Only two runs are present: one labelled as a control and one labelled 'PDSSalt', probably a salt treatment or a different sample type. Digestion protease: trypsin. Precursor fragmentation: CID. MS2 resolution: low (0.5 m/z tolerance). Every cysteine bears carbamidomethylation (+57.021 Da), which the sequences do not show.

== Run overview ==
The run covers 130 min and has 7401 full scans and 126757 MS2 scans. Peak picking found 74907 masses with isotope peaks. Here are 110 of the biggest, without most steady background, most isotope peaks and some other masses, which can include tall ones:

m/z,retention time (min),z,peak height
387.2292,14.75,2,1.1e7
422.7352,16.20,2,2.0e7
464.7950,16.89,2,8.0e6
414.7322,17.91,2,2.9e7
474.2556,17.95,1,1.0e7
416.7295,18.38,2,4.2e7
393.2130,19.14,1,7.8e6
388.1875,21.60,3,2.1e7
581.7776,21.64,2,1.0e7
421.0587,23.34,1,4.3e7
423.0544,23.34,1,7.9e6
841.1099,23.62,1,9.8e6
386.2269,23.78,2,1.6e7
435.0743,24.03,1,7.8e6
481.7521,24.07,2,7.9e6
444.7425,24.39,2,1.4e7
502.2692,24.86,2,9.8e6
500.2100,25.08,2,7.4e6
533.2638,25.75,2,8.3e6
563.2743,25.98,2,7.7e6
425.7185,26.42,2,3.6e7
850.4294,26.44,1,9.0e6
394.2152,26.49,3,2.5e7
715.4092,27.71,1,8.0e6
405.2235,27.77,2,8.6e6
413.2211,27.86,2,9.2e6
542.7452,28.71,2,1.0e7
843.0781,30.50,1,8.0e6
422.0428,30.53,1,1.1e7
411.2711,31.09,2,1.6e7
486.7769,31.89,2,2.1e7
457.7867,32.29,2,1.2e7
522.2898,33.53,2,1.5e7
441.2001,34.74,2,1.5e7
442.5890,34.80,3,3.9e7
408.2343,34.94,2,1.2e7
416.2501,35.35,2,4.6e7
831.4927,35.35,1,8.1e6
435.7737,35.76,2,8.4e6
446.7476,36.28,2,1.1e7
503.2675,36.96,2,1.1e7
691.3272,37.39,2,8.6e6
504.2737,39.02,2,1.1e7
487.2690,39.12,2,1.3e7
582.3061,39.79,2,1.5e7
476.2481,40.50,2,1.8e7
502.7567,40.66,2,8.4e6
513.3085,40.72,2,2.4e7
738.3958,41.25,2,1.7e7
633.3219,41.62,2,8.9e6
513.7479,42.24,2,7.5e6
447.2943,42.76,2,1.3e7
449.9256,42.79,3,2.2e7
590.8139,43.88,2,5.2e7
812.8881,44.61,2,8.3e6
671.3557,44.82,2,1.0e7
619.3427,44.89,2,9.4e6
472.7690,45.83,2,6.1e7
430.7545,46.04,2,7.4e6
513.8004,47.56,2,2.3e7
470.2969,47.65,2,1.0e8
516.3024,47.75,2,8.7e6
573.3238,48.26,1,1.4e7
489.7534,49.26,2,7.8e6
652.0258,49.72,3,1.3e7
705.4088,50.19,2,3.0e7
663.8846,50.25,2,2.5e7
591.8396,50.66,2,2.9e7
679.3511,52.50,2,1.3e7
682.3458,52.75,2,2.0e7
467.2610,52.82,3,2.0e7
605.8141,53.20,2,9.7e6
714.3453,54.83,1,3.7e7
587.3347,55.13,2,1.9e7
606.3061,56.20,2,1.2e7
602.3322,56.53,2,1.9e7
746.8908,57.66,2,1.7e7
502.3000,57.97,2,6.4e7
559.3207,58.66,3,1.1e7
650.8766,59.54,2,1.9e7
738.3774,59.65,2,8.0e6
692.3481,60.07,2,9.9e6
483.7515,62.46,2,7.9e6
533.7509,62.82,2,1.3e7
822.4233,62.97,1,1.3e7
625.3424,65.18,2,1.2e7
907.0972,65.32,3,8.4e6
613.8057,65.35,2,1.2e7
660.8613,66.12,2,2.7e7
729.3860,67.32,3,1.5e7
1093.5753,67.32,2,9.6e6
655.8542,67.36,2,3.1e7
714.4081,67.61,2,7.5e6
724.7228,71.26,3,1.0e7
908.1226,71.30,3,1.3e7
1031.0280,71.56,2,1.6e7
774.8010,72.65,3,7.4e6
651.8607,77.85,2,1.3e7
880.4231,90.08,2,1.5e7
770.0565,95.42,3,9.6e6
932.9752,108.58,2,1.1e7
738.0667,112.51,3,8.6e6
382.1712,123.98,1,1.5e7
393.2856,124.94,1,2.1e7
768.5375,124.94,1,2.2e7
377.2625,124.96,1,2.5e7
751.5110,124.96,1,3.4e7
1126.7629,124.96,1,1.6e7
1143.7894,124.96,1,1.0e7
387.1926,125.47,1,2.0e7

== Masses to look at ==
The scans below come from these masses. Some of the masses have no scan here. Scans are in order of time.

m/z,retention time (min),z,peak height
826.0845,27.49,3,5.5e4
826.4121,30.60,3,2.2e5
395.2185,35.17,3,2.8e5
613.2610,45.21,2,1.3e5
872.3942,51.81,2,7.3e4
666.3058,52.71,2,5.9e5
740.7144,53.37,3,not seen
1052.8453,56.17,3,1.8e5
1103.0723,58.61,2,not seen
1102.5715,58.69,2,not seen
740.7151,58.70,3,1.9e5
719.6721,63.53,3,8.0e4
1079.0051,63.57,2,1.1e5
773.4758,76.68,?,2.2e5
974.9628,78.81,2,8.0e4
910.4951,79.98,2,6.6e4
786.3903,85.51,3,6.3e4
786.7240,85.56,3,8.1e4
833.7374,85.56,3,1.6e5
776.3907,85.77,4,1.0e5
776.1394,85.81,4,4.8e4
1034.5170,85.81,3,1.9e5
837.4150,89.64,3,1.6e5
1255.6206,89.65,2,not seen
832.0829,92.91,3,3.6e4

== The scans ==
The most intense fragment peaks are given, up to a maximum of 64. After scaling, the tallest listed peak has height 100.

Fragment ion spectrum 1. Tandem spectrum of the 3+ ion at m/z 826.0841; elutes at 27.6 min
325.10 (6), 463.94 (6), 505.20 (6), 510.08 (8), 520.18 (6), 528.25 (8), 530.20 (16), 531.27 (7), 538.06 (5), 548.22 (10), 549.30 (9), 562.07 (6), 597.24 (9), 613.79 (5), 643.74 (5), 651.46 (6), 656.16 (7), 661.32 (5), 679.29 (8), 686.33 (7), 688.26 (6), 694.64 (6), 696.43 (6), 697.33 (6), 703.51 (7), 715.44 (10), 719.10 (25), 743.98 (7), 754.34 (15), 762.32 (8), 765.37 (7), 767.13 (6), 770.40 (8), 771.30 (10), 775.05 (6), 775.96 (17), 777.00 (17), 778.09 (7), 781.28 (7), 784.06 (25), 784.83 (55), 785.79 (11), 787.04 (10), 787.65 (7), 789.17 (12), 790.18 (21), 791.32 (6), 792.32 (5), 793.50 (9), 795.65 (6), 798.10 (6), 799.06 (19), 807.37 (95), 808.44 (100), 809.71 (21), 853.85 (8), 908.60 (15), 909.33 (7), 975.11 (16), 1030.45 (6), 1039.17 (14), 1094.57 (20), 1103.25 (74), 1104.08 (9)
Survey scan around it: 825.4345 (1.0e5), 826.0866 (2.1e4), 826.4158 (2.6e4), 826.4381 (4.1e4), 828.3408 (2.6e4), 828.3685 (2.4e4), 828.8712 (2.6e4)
Best candidate: SLQRPPTSNGAGAGAAAAQNQQQPR (0.90)
Ions assigned: 1103.25: b23++; 719.10: b16++; 790.18: b18++; 975.11: b21++; 754.34: b17++; 1039.17: b22++; 679.29: b6+; 853.85: b19++; 528.25: y4+; 770.40: y6+; 661.32: b6-H2O+

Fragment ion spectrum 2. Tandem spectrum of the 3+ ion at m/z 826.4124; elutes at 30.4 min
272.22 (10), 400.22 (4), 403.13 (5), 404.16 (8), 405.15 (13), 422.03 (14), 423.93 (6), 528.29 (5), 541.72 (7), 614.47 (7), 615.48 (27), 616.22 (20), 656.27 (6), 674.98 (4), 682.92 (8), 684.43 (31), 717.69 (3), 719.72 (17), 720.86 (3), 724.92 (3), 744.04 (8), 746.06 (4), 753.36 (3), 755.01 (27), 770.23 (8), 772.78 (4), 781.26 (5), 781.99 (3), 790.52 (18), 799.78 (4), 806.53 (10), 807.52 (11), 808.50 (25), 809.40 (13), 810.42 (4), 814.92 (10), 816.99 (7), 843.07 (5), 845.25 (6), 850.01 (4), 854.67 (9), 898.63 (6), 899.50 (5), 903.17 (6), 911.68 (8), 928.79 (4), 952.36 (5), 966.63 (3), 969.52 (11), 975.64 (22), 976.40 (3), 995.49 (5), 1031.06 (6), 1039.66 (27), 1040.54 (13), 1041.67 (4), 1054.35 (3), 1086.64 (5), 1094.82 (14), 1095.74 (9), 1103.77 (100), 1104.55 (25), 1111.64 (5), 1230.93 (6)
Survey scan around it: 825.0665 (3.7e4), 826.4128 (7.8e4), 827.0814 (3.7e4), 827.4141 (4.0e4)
Best candidate: SLQRPPTSN[Deamidated]GAGAGAAAAQNQQQPR (0.70); alternatively SLQ[Deamidated]RPPTSNGAGAGAAAAQNQQQPR (0.15); alternatively another sequence or form (0.15)
The fragments leave the site open.
Ions assigned, assuming the first: 1103.77: b23++; 684.43: y14++; 1039.66: b22++ or b10+; 755.01: b17++; 975.64: b21++; 790.52: b18++; 719.72: b16++ or y15++; 969.52: y8+; 272.22: y2+; 854.67: b19++; 911.68: b20++; 898.63: y7+; 528.29: y4+; 1111.64: y10+; 899.50: y7+ iso1; 400.22: y3+; 753.36: y6-NH3+

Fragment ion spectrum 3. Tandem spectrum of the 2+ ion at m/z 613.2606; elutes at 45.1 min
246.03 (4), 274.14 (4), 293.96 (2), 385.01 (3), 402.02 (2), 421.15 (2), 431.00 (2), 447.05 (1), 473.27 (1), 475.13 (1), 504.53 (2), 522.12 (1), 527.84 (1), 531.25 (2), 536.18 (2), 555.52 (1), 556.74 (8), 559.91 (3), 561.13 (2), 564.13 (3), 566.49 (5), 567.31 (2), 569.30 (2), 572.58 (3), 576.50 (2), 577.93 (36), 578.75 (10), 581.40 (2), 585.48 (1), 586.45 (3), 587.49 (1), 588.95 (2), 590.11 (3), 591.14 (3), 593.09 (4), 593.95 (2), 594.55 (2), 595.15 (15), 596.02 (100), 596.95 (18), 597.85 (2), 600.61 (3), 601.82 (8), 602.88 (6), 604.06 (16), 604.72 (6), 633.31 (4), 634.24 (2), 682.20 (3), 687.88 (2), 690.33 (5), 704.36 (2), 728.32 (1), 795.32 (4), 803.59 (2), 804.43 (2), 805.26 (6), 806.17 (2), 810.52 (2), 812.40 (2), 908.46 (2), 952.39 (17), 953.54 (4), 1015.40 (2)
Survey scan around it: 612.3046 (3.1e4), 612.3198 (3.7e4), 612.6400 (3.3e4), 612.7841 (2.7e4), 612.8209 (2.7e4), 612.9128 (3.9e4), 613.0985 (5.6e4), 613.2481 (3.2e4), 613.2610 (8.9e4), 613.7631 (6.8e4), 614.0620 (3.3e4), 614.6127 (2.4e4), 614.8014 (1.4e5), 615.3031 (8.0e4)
Best candidate: CLFDGDDEVR (0.98)
Ions assigned: 952.39: y8+; 604.06: precursor-H2O++; 795.32: a7+; 633.31: y5+; 953.54: y8+ iso1

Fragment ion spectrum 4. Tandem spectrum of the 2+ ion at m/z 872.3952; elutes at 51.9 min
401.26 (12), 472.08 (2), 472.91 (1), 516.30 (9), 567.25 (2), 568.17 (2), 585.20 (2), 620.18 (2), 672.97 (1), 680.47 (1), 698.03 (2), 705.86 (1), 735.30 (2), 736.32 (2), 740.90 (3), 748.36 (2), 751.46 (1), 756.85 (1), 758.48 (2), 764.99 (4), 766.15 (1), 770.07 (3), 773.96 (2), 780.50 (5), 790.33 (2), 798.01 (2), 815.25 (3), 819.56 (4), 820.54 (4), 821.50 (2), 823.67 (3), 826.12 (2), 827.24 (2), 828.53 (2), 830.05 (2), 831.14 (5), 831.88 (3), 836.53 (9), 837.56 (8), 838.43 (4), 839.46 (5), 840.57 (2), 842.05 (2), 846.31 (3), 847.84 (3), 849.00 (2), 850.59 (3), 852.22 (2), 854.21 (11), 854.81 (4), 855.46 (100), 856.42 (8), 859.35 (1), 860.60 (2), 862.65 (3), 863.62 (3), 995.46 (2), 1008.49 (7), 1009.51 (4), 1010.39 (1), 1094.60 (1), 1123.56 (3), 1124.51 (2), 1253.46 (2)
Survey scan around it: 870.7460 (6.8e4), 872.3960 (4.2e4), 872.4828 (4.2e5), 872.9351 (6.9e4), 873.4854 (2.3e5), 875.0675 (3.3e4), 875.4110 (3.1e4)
Best candidate: SQFQEDPYGCVGSLR via the M+1 peak (0.45); alternatively another sequence or form (0.55)
Ions assigned: 1008.49: y9+; 1009.51: y9+ iso1; 1123.56: y10+; 815.25: b7-NH3+; 735.30: b6+; 748.36: y7+; 995.46: b8+; 1124.51: y10+ iso1

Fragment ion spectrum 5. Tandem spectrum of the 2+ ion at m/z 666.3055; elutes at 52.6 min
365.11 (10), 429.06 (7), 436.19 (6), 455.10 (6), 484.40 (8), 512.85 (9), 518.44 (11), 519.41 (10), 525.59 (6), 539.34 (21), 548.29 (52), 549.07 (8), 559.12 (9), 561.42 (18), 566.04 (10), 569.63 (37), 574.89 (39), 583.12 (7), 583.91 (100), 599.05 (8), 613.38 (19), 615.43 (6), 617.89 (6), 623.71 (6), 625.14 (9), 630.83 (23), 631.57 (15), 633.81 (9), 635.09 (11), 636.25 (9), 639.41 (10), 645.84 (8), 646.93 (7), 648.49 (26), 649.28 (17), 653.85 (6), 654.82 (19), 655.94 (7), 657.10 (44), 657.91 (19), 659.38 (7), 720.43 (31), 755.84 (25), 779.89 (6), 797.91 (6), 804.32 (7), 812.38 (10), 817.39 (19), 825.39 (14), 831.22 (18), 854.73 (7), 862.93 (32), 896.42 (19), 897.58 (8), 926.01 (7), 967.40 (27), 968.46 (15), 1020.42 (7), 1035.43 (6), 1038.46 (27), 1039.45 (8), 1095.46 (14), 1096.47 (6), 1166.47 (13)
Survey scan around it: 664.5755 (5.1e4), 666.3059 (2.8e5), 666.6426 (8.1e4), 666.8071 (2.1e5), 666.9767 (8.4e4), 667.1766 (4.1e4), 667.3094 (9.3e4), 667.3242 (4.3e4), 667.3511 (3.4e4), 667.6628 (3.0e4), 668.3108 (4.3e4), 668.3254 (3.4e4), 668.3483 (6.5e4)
Best candidate: EHLGEMGAAAAGAF (0.99)
Ions assigned: 583.91: b13++; 548.29: b5-H2O+ or b12++; 657.10: precursor-H2O++; 967.40: b10+; 1038.46: b11+; 896.42: b9+; 968.46: b10+ iso1; 1095.46: b12+; 825.39: b8+; 1166.47: b13+; 365.11: y4+; 1039.45: b11+ iso1; 897.58: b9+ iso1; 484.40: b10++; 1020.42: b11-H2O+; 1096.47: b12+ iso1; 436.19: y5+

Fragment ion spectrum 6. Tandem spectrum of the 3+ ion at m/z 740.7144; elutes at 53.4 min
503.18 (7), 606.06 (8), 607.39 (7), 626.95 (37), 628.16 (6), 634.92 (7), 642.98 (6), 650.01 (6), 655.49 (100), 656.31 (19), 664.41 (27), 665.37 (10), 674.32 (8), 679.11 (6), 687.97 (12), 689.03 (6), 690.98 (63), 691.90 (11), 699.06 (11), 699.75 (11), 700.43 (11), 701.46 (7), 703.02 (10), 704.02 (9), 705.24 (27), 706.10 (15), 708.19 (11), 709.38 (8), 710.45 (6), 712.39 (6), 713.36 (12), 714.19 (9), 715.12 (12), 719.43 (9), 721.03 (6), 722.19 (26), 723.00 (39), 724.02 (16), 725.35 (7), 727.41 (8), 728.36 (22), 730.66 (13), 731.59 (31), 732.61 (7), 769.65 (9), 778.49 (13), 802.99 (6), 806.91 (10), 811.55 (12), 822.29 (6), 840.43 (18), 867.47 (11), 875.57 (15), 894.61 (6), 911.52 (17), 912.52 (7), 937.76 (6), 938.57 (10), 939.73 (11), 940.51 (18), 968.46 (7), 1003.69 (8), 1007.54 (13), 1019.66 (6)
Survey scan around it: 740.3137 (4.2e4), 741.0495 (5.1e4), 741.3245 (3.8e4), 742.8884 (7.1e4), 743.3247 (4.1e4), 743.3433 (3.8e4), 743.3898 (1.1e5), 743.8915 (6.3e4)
Best candidate: DLIEQQLAGPAM[Oxidation]VHPSEAVAK (0.90)
Ions assigned: 655.49: y13++; 690.98: y14++; 626.95: y12++; 840.43: b7+; 911.52: b8+; 875.57: y17++; 811.55: y16++; 727.41: b6+; 912.52: b8+ iso1; 968.46: b9+

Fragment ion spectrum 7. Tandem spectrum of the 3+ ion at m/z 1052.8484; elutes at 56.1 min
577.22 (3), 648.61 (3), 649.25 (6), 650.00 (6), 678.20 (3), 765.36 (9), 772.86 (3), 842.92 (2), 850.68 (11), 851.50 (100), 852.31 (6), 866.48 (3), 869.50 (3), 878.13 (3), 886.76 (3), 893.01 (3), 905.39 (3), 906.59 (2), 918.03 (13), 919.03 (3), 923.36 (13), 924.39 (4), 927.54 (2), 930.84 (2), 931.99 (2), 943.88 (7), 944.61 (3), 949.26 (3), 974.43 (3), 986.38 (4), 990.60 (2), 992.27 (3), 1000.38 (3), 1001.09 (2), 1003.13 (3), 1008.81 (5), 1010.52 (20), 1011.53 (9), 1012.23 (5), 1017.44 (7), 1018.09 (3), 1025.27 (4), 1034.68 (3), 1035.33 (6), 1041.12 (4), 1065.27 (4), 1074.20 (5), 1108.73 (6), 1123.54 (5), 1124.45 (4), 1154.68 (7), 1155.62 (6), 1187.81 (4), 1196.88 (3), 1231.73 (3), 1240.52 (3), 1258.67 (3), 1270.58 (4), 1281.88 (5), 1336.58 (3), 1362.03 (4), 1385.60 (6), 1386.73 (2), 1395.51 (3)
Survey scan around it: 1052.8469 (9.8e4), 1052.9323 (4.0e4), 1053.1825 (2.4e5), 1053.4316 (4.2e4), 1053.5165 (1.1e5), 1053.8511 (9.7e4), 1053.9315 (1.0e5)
Best candidate: ISPHPVSGQNLQSAQNLDFLSGTSTGGSNSR (0.90)
Ions assigned: 1010.52: y11+; 923.36: y10+; 1011.53: y11+ iso1; 765.36: y8+; 1385.60: y14+; 1123.54: y12+; 1270.58: y13+; 1124.45: y12+ iso1; 924.39: y10+ iso1; 678.20: y7+; 577.22: y6+; 1258.67: b12+; 772.86: b15++; 905.39: y10-H2O+; 1386.73: y14+ iso1

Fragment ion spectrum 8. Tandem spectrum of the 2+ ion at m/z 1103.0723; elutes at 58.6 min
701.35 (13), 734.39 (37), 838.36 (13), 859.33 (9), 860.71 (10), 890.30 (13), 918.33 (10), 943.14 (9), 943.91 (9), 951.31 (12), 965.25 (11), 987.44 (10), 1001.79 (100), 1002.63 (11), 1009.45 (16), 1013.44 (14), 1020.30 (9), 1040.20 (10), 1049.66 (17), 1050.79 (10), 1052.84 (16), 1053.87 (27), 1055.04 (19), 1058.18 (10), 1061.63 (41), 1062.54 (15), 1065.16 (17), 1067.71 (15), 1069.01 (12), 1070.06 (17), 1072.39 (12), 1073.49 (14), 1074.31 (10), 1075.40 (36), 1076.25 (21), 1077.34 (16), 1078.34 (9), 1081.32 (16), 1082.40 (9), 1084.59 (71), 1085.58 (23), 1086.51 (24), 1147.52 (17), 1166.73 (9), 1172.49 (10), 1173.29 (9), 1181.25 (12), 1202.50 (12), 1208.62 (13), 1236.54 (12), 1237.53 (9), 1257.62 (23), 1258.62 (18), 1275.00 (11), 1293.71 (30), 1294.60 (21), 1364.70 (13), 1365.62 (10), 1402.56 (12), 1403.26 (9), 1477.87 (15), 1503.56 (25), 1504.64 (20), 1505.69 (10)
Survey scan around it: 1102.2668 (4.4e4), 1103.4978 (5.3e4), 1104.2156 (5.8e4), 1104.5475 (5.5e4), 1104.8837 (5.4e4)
Best candidate: DLIEQQLAGPAMVHPSEAVAK via the M+1 peak (0.70); alternatively another sequence or form (0.30)
Ions assigned: 1293.71: y13+; 1503.56: b14+; 1294.60: y13+ iso1; 1504.64: b14+ iso1; 1477.87: y15+; 701.35: y7+; 838.36: y8+; 1364.70: y14+; 1236.54: y12+; 951.31: b9-NH3+; 1365.62: y14+ iso1; 1237.53: y12+ iso1

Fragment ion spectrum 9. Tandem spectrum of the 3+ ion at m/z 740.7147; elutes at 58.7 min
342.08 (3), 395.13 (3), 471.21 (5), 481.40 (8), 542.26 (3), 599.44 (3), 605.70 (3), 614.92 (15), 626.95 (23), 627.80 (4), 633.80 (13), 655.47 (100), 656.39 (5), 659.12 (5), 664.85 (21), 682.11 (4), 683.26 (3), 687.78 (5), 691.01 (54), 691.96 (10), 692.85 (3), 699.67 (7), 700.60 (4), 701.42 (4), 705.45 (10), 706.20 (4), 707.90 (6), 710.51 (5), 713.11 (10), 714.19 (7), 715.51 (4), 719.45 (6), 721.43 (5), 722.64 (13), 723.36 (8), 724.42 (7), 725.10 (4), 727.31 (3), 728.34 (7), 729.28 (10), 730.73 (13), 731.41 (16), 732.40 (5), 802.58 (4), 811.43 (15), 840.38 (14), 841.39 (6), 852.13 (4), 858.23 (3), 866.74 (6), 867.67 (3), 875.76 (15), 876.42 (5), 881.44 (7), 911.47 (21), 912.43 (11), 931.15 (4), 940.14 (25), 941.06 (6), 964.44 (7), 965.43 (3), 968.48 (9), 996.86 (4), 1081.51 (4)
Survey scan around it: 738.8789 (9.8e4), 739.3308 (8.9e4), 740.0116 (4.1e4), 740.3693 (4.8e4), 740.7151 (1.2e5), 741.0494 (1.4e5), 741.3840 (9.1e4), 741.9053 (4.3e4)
The same precursor as scan 6, but 5 min later. Shared peaks include scan 6's b7+, b8+, b9+, y12++, y13++, y14++, y16++ and y17++.
Best candidate: DLIEQQLAGPAM[Oxidation]VHPSEAVAK (0.99)
Ions assigned: 655.47: y13++; 691.01: y14++; 940.14: y18++; 626.95: y12++; 911.47: b8+; 664.85: y19+++; 875.76: y17++; 811.43: y16++; 840.38: b7+; 912.43: b8+ iso1; 968.48: b9+; 841.39: b7+ iso1; 471.21: b4+; 727.31: b6+; 599.44: b5+

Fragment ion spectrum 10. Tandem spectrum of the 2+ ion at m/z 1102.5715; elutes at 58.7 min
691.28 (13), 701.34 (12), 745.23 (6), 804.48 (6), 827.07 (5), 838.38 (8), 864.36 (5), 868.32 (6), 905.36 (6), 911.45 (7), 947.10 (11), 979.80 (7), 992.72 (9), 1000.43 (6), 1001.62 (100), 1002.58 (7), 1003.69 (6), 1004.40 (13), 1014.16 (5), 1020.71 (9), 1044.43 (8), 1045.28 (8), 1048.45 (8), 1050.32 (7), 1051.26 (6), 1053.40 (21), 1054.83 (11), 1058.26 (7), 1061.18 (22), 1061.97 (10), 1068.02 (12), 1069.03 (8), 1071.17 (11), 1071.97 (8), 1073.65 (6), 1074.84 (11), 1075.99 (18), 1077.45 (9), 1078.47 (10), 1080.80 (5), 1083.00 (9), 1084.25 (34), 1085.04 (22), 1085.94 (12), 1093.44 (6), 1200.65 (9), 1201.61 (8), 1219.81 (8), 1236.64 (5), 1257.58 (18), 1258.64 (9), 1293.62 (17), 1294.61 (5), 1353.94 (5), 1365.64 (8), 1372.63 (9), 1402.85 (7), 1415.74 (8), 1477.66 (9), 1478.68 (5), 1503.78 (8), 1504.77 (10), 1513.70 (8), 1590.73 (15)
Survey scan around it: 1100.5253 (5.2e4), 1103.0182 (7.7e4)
Best candidate: DLIEQQLAGPAMVHPSEAVAK (0.90)
Ions assigned: 1293.62: y13+; 701.34: y7+; 1504.77: b14+ iso1; 1477.66: y15+; 1503.78: b14+; 838.38: y8+; 1048.45: b10-NH3+; 911.45: b8+; 1478.68: y15+ iso1; 1294.61: y13+ iso1; 1236.64: y12+

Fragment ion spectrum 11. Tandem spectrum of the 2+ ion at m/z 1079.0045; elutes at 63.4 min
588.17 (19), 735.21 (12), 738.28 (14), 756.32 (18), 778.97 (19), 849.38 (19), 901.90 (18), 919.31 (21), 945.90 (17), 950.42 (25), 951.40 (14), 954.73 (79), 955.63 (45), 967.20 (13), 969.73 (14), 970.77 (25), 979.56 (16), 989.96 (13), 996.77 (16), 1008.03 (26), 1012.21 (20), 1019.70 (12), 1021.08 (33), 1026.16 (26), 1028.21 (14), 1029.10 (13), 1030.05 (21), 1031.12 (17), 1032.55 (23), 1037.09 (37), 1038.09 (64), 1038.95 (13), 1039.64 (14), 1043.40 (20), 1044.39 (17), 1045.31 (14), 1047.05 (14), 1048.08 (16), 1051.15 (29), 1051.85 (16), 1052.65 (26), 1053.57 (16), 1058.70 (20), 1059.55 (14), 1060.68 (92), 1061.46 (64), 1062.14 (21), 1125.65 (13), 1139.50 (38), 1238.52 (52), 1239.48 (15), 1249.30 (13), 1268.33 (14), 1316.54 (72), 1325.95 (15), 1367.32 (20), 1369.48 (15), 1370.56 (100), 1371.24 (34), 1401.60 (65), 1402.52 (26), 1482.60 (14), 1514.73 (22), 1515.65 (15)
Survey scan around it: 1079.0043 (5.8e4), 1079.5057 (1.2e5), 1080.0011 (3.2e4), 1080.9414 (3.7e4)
Best candidate: AAGSGGELLYCGATNFDAINR (0.99)
Ions assigned: 1401.60: y12+; 1238.52: y11+; 1008.03: y19++; 1402.52: y12+ iso1; 950.42: y8+; 1514.73: y13+; 919.31: b10+; 1043.40: y20++; 849.38: y7+; 588.17: y5+; 756.32: b9+; 979.56: y18++; 1515.65: y13+ iso1; 1239.48: y11+ iso1; 951.40: y8+ iso1; 738.28: b9-H2O+; 735.21: y6+

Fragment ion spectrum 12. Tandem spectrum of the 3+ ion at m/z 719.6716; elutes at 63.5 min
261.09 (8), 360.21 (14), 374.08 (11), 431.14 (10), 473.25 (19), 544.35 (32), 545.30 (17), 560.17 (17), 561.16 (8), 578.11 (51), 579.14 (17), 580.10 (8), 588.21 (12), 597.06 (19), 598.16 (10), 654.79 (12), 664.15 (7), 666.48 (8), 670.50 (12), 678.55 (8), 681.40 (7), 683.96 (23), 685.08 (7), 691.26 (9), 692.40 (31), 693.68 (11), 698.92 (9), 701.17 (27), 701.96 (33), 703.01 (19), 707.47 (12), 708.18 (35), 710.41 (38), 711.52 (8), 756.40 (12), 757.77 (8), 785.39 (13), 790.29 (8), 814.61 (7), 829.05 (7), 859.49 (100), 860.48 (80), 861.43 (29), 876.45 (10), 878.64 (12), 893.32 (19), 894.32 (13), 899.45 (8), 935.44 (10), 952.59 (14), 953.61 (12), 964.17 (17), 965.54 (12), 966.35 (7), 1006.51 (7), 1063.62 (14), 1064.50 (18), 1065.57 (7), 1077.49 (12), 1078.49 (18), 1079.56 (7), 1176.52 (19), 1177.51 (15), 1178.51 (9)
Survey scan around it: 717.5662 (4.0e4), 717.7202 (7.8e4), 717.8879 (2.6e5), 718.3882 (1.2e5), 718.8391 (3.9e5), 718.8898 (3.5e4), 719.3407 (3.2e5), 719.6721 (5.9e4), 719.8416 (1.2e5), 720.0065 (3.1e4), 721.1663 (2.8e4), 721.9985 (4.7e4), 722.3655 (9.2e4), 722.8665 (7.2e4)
Best candidate: AAGSGGELLYCGATNFDAINR (0.90)
Ions assigned: 692.40: y12-H2O++; 701.17: y12++; 473.25: y4+; 1078.49: y10+; 785.39: b16++; 654.79: b14++; 588.21: y5+; 878.64: b18++; 756.40: b9+; 757.77: y13++; 814.61: y14++

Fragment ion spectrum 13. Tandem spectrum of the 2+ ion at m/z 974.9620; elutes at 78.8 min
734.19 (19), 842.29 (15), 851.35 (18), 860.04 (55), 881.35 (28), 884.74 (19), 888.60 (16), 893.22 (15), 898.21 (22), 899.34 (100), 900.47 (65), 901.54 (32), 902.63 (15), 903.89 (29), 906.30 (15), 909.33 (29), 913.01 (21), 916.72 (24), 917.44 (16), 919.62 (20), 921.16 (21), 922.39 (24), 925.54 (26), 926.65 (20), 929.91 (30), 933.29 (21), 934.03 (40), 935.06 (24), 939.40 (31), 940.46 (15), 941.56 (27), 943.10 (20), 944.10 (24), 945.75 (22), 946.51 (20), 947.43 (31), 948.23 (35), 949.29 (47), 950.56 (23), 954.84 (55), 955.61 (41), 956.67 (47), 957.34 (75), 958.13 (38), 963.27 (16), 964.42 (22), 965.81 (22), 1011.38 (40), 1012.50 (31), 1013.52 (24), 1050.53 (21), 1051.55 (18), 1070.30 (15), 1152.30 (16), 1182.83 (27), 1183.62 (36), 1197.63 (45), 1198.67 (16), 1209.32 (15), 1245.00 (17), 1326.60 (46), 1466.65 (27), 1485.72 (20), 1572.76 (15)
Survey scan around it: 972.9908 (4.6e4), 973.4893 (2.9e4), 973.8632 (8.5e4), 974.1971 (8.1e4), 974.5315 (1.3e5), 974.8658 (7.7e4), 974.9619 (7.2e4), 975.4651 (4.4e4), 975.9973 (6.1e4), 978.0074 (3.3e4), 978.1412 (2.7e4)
Best candidate: TEFSGTEFTNFLEVAEK (0.90)
Ions assigned: 899.34: b8+; 900.47: b8+ iso1; 860.04: y15++; 949.29: y8+; 1326.60: y11+; 1197.63: y10+; 881.35: b8-H2O+; 1466.65: y13-H2O+; 965.81: precursor-H2O++; 1050.53: y9+; 1485.72: b13-H2O+; 734.19: b7-H2O+; 1051.55: y9+ iso1; 1198.67: y10+ iso1

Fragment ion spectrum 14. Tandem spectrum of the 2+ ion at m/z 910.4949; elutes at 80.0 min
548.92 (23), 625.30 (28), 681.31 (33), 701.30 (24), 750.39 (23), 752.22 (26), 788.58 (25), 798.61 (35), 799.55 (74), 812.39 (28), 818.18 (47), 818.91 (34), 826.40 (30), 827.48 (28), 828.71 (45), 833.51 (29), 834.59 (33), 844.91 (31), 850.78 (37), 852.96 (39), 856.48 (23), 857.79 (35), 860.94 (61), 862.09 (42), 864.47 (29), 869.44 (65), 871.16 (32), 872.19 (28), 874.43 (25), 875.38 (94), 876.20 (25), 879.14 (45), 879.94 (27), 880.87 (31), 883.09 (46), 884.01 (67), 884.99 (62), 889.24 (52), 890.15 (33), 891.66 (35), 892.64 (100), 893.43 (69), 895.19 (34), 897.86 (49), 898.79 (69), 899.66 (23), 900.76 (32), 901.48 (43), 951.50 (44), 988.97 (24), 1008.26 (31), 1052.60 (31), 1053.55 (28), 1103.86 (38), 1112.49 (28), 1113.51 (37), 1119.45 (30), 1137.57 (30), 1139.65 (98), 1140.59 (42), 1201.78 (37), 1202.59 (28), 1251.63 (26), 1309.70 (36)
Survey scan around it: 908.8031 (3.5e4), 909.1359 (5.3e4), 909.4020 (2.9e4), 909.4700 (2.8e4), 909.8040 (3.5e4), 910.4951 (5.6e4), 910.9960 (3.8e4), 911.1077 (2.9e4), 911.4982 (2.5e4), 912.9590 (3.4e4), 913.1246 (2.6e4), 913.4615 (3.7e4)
Best candidate: LAYYGISTNLVTYLTK (0.90)
Ions assigned: 1139.65: y10+; 869.44: b8+; 951.50: y8+; 901.48: precursor-H2O++; 1140.59: y10+ iso1; 1309.70: y12+; 681.31: b6+; 1052.60: y9+; 625.30: y5+; 750.39: b7-H2O+

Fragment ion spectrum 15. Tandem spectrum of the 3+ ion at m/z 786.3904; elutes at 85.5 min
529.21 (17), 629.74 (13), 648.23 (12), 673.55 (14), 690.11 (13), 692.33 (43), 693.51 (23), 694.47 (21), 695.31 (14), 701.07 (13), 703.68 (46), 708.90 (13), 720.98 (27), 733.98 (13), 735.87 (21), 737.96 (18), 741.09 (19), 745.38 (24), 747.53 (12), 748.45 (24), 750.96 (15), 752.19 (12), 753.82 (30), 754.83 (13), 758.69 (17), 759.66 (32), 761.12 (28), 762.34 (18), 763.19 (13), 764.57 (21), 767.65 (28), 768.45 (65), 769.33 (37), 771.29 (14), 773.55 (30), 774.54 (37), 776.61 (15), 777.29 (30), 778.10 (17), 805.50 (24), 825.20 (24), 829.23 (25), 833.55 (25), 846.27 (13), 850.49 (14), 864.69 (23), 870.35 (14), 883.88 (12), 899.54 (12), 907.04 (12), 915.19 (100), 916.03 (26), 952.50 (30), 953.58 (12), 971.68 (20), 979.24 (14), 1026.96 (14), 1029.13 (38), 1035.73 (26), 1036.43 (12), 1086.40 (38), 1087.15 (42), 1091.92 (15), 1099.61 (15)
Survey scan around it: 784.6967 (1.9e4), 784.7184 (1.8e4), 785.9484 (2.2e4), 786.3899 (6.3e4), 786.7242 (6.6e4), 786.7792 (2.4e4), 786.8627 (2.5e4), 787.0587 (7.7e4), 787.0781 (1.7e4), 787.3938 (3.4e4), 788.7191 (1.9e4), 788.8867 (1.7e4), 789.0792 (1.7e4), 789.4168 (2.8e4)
Best candidate: ANDDLTAEHYQFFLYQLLR (0.95); alternatively ANDDLTPEHHQFFLYQLLR (0.05)
More than one sequence is compatible with the scan.
Ions assigned, assuming the first: 915.19: y14++ or b15++; 703.68: b12++; 692.33: y5+; 1086.40: y17++; 1029.13: y16++; 777.29: b13++; 952.50: y7+; 1035.73: b17++; 829.23: y12++; 833.55: b14++; 805.50: y6+; 693.51: y5+ iso1; 864.69: y13++; 764.57: y11++; 971.68: y15++; 529.21: y4+ or b5+; 1099.61: y8+; 1091.92: b18++; 979.24: b16++; 629.74: b11++; 953.58: y7+ iso1

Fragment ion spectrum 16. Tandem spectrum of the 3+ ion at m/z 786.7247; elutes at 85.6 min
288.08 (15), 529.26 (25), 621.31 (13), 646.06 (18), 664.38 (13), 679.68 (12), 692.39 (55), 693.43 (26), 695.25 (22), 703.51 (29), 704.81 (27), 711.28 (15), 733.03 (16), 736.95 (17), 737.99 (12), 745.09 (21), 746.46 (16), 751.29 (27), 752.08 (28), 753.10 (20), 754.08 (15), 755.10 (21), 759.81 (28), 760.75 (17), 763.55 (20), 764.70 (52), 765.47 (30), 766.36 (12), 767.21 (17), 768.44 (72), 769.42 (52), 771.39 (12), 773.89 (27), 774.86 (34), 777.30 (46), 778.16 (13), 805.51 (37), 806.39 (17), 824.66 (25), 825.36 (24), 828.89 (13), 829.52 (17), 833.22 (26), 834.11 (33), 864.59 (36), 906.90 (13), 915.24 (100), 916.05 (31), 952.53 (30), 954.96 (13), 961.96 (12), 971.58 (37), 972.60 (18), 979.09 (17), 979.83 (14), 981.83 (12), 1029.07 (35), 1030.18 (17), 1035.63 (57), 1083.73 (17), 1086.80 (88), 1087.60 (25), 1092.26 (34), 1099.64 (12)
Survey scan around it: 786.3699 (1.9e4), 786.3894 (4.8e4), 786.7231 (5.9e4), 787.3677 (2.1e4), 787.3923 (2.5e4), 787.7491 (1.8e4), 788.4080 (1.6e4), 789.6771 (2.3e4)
Best candidate: ANDDLTAEHYQFFLYQLLR via the M+1 peak (0.99)
Ions assigned: 915.24: y14++ or b15++; 1086.80: y17++; 1035.63: b17++; 692.39: y5+; 764.70: y11++; 777.30: b13++; 971.58: y15++; 805.51: y6+; 864.59: y13++; 1029.07: y16++; 1092.26: b18++; 952.53: y7+; 703.51: b12++; 693.43: y5+ iso1; 833.22: b14++; 529.26: y4+ or b5+; 979.09: b16++; 806.39: y6+ iso1; 288.08: y2+; 828.89: y12++; 1099.64: y8+

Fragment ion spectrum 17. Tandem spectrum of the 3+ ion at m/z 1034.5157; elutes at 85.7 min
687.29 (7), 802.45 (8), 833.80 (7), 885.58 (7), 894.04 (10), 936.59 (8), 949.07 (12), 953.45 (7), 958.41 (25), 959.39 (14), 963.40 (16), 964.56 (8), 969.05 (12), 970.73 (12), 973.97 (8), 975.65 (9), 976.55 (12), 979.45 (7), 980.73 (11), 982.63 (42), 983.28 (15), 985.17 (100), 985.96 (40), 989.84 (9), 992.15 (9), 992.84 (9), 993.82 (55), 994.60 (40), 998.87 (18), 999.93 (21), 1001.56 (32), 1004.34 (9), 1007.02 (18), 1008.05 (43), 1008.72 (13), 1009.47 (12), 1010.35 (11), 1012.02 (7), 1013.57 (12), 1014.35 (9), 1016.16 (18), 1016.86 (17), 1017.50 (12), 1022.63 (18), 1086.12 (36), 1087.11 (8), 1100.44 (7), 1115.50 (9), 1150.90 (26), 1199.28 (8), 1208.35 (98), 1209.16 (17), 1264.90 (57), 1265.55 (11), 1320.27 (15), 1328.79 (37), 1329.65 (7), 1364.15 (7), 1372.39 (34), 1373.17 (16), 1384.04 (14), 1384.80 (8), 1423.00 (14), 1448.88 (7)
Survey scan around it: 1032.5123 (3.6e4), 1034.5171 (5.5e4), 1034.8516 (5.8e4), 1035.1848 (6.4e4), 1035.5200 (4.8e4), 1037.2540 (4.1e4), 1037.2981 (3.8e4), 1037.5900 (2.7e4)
Best candidate: GVTTSQLDELAAETAAALTASHPDYASLAAR (0.90)
Ions assigned: 1208.35: y24++; 1264.90: y25++; 993.82: y20++; 982.63: y29+++; 1328.79: y26++; 1086.12: y22++; 1372.39: y27++; 1001.56: b21++; 1150.90: y23++; 958.41: y19++ or b20++; 963.40: y9+; 1423.00: y28++; 949.07: y28+++ or b20-H2O++; 894.04: y18++; 1115.50: b11+; 1199.28: y24-H2O++; 802.45: b8+; 964.56: y9+ iso1; 1100.44: y10+; 687.29: b7+

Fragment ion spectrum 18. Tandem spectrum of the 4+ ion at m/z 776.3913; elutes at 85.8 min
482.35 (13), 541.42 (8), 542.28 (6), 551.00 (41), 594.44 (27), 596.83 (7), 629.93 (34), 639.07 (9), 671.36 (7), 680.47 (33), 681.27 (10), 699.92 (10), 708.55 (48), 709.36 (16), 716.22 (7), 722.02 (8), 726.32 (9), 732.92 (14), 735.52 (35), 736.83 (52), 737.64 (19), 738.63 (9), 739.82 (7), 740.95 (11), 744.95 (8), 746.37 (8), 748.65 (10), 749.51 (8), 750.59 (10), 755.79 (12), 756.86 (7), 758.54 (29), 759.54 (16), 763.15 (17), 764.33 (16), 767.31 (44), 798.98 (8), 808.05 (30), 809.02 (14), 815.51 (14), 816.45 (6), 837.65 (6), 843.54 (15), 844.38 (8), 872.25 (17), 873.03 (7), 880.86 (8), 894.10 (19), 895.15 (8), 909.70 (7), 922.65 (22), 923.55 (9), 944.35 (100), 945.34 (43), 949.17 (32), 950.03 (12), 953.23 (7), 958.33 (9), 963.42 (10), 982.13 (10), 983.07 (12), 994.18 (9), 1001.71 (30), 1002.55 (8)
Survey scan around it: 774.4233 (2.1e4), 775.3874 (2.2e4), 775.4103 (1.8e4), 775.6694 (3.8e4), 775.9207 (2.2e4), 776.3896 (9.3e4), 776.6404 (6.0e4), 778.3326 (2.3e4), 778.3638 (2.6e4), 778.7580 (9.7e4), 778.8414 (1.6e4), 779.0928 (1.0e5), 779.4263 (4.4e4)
Best candidate: GVTTSQLDELAAETAAALTASHPDYASLAAR via the M+1 peak (0.90)
Ions assigned: 736.83: y14++; 551.00: y10++; 735.52: b15-H2O++; 629.93: y12++; 680.47: y13++; 949.17: b20-H2O++ or y28+++; 808.05: y16++; 1001.71: b21++; 922.65: b19++; 894.10: y18++; 872.25: b18++; 843.54: y17++ or y25+++; 815.51: b17++; 963.42: y9+; 958.33: b20++ or y19++; 994.18: y20++

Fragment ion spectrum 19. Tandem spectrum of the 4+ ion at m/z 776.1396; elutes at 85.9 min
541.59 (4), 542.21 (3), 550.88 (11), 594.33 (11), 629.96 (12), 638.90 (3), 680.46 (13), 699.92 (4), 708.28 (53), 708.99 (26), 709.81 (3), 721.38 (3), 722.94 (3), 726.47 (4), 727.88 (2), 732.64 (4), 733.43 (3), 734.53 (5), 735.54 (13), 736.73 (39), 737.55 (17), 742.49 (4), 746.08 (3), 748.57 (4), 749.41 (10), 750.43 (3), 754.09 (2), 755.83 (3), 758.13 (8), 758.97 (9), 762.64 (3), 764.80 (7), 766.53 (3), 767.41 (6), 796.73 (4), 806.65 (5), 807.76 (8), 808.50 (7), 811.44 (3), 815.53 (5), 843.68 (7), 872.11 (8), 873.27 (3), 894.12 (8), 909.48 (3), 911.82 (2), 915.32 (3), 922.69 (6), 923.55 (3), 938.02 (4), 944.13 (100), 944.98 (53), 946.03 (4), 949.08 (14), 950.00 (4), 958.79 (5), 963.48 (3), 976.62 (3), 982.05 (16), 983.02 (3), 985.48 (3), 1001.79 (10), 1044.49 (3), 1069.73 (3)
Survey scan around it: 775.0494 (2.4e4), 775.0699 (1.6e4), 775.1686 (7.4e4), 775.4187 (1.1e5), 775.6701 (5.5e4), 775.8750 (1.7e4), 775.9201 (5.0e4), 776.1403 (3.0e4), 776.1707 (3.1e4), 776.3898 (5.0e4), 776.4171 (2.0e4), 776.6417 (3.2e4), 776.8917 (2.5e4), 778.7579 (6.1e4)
The same neutral mass as scan 17, at another charge and at about the same time. Recurring here: that scan's b21++, y9+ and y18++.
Best candidate: GVTTSQLDELAAETAAALTASHPDYASLAAR (0.99)
Ions assigned: 736.73: y14++; 708.99: b14++; 949.08: y28+++ or b20-H2O++; 680.46: y13++; 735.54: b15-H2O++; 629.96: y12++; 550.88: y10++; 1001.79: b21++; 807.76: y16++; 894.12: y18++; 872.11: b18++; 963.48: y9+; 1044.49: b10+

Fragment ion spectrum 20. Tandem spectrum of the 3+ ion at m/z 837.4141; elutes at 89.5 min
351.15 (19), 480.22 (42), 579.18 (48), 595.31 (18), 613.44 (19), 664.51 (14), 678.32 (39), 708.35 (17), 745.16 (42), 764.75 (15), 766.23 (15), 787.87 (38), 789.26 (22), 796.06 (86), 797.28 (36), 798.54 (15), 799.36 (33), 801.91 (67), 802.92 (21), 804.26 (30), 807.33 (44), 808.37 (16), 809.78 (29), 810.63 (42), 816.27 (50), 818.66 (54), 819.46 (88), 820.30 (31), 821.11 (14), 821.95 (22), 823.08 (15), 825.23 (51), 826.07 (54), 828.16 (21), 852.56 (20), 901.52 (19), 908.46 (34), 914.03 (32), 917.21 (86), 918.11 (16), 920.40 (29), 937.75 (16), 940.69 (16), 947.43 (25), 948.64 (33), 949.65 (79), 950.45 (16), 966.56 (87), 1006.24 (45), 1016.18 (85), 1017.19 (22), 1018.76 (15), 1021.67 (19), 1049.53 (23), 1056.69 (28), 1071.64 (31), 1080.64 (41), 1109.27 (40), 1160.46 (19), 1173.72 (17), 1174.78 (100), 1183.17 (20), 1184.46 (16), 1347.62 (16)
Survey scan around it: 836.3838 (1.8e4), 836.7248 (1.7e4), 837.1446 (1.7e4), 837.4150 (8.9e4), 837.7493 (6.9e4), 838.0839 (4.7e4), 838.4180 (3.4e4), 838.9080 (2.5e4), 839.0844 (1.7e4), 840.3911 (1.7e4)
Best candidate: EGVITIADGNTLYNELEVVEGM[Oxidation]K (0.99)
Ions assigned: 966.56: b18++; 796.06: b15++; 917.21: b17++; 1016.18: b19++; 949.65: y17++; 579.18: y5+; 1006.24: y18++; 807.33: y7+; 480.22: y4+; 1080.64: b20++; 1109.27: b21++; 678.32: y6+; 799.36: b8+; 914.03: y16++; 1071.64: b11+ or b20-H2O++; 920.40: y8+; 1056.69: y19++; 1049.53: y9+; 789.26: y7-H2O+; 828.16: y14++; 852.56: b16++; 351.15: y3+; 613.44: b6+; 595.31: b6-H2O+; 1173.72: b22-H2O++; 1347.62: b13+; 808.37: y7+ iso1; 1184.46: b12+

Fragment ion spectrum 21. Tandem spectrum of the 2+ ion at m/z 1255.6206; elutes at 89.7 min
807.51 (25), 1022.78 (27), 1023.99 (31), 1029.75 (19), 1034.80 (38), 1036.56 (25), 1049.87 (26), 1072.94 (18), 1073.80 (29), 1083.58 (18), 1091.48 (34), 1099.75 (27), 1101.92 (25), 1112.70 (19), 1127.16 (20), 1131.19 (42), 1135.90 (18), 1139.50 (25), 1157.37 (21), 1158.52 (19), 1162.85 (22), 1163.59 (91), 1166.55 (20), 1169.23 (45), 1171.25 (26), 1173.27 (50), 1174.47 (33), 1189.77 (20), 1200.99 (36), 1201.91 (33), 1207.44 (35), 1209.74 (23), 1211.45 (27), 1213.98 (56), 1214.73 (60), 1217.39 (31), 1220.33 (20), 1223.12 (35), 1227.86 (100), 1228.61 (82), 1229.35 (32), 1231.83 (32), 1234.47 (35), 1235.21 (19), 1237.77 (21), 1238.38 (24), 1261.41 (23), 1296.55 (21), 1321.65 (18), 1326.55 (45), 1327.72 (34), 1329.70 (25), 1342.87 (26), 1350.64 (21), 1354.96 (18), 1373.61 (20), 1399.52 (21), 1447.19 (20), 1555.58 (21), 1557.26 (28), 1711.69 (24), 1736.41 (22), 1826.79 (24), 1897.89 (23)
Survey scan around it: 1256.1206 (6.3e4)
Best candidate: EGVITIADGNTLYNELEVVEGM[Oxidation]K (0.90)
Ions assigned: 1163.59: y10+; 1326.55: y11+; 1327.72: y11+ iso1; 1329.70: b13-H2O+; 807.51: y7+; 1711.69: y15+; 1826.79: y16+; 1897.89: y17+; 1162.85: y21++; 1166.55: b12-H2O+

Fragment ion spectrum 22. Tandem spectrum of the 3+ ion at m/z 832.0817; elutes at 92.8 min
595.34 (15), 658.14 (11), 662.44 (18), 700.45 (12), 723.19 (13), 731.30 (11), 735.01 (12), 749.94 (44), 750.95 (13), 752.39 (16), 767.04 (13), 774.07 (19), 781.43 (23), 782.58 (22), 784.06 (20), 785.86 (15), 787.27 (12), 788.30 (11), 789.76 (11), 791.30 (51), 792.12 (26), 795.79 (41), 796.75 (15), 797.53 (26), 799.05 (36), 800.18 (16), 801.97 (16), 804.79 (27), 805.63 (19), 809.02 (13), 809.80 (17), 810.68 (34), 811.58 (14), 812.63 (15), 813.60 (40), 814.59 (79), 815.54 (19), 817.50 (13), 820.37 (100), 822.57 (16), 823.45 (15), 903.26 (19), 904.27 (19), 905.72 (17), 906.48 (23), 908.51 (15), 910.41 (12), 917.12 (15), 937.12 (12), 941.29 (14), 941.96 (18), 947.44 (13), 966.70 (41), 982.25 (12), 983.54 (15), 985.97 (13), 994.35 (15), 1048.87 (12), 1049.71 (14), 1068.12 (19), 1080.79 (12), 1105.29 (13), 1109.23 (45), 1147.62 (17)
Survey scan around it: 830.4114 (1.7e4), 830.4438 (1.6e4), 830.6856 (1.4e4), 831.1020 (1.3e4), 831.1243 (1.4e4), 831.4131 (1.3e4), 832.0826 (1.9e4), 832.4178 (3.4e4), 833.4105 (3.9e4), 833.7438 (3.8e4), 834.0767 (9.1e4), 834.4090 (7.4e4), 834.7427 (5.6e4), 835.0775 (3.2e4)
Against scan 20, this peptide measures about 16.00 Da lighter. The peaks in common include scan 20's b8+, b15++, b17++, b18++ and b21++. Moved by the same mass, divided by the ion's charge: scan 20's y7+ to 791.30, y8+ to 904.27, y14++ to 820.37, y16++ to 905.72, y17++ to 941.29.
Best candidate: EGVITIADGNTLYNELEVVEGMK (0.90)
Ions assigned: 820.37: y14++; 791.30: y7+; 1109.23: b21++; 966.70: b18++; 795.79: b15++; 799.05: b8+; 792.12: y7+ iso1; 904.27: y8+; 905.72: y16++; 1147.62: y10+; 800.18: b8+ iso1; 917.12: b17++; 941.29: y17++; 731.30: b14++

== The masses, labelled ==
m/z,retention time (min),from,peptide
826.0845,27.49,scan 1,SLQRPPTSNGAGAGAAAAQNQQQPR
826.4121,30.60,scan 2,SLQRPPTSN[Deamidated]GAGAGAAAAQNQQQPR (site uncertain)
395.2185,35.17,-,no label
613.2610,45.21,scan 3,CLFDGDDEVR
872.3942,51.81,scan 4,SQFQEDPYGCVGSLR via the M+1 peak (only a guess)
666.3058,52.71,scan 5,EHLGEMGAAAAGAF
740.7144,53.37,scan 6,DLIEQQLAGPAM[Oxidation]VHPSEAVAK
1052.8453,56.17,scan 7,ISPHPVSGQNLQSAQNLDFLSGTSTGGSNSR
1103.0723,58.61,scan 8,DLIEQQLAGPAMVHPSEAVAK via the M+1 peak (uncertain)
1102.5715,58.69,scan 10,DLIEQQLAGPAMVHPSEAVAK
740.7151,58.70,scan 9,DLIEQQLAGPAM[Oxidation]VHPSEAVAK
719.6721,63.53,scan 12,AAGSGGELLYCGATNFDAINR
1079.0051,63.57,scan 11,AAGSGGELLYCGATNFDAINR
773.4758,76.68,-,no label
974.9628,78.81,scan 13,TEFSGTEFTNFLEVAEK
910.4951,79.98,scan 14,LAYYGISTNLVTYLTK
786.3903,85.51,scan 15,ANDDLTAEHYQFFLYQLLR
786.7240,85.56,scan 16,ANDDLTAEHYQFFLYQLLR via the M+1 peak
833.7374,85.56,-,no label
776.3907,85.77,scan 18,GVTTSQLDELAAETAAALTASHPDYASLAAR via the M+1 peak
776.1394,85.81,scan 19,GVTTSQLDELAAETAAALTASHPDYASLAAR
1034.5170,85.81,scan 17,GVTTSQLDELAAETAAALTASHPDYASLAAR
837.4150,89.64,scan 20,EGVITIADGNTLYNELEVVEGM[Oxidation]K
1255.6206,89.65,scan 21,EGVITIADGNTLYNELEVVEGM[Oxidation]K
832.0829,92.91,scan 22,EGVITIADGNTLYNELEVVEGMK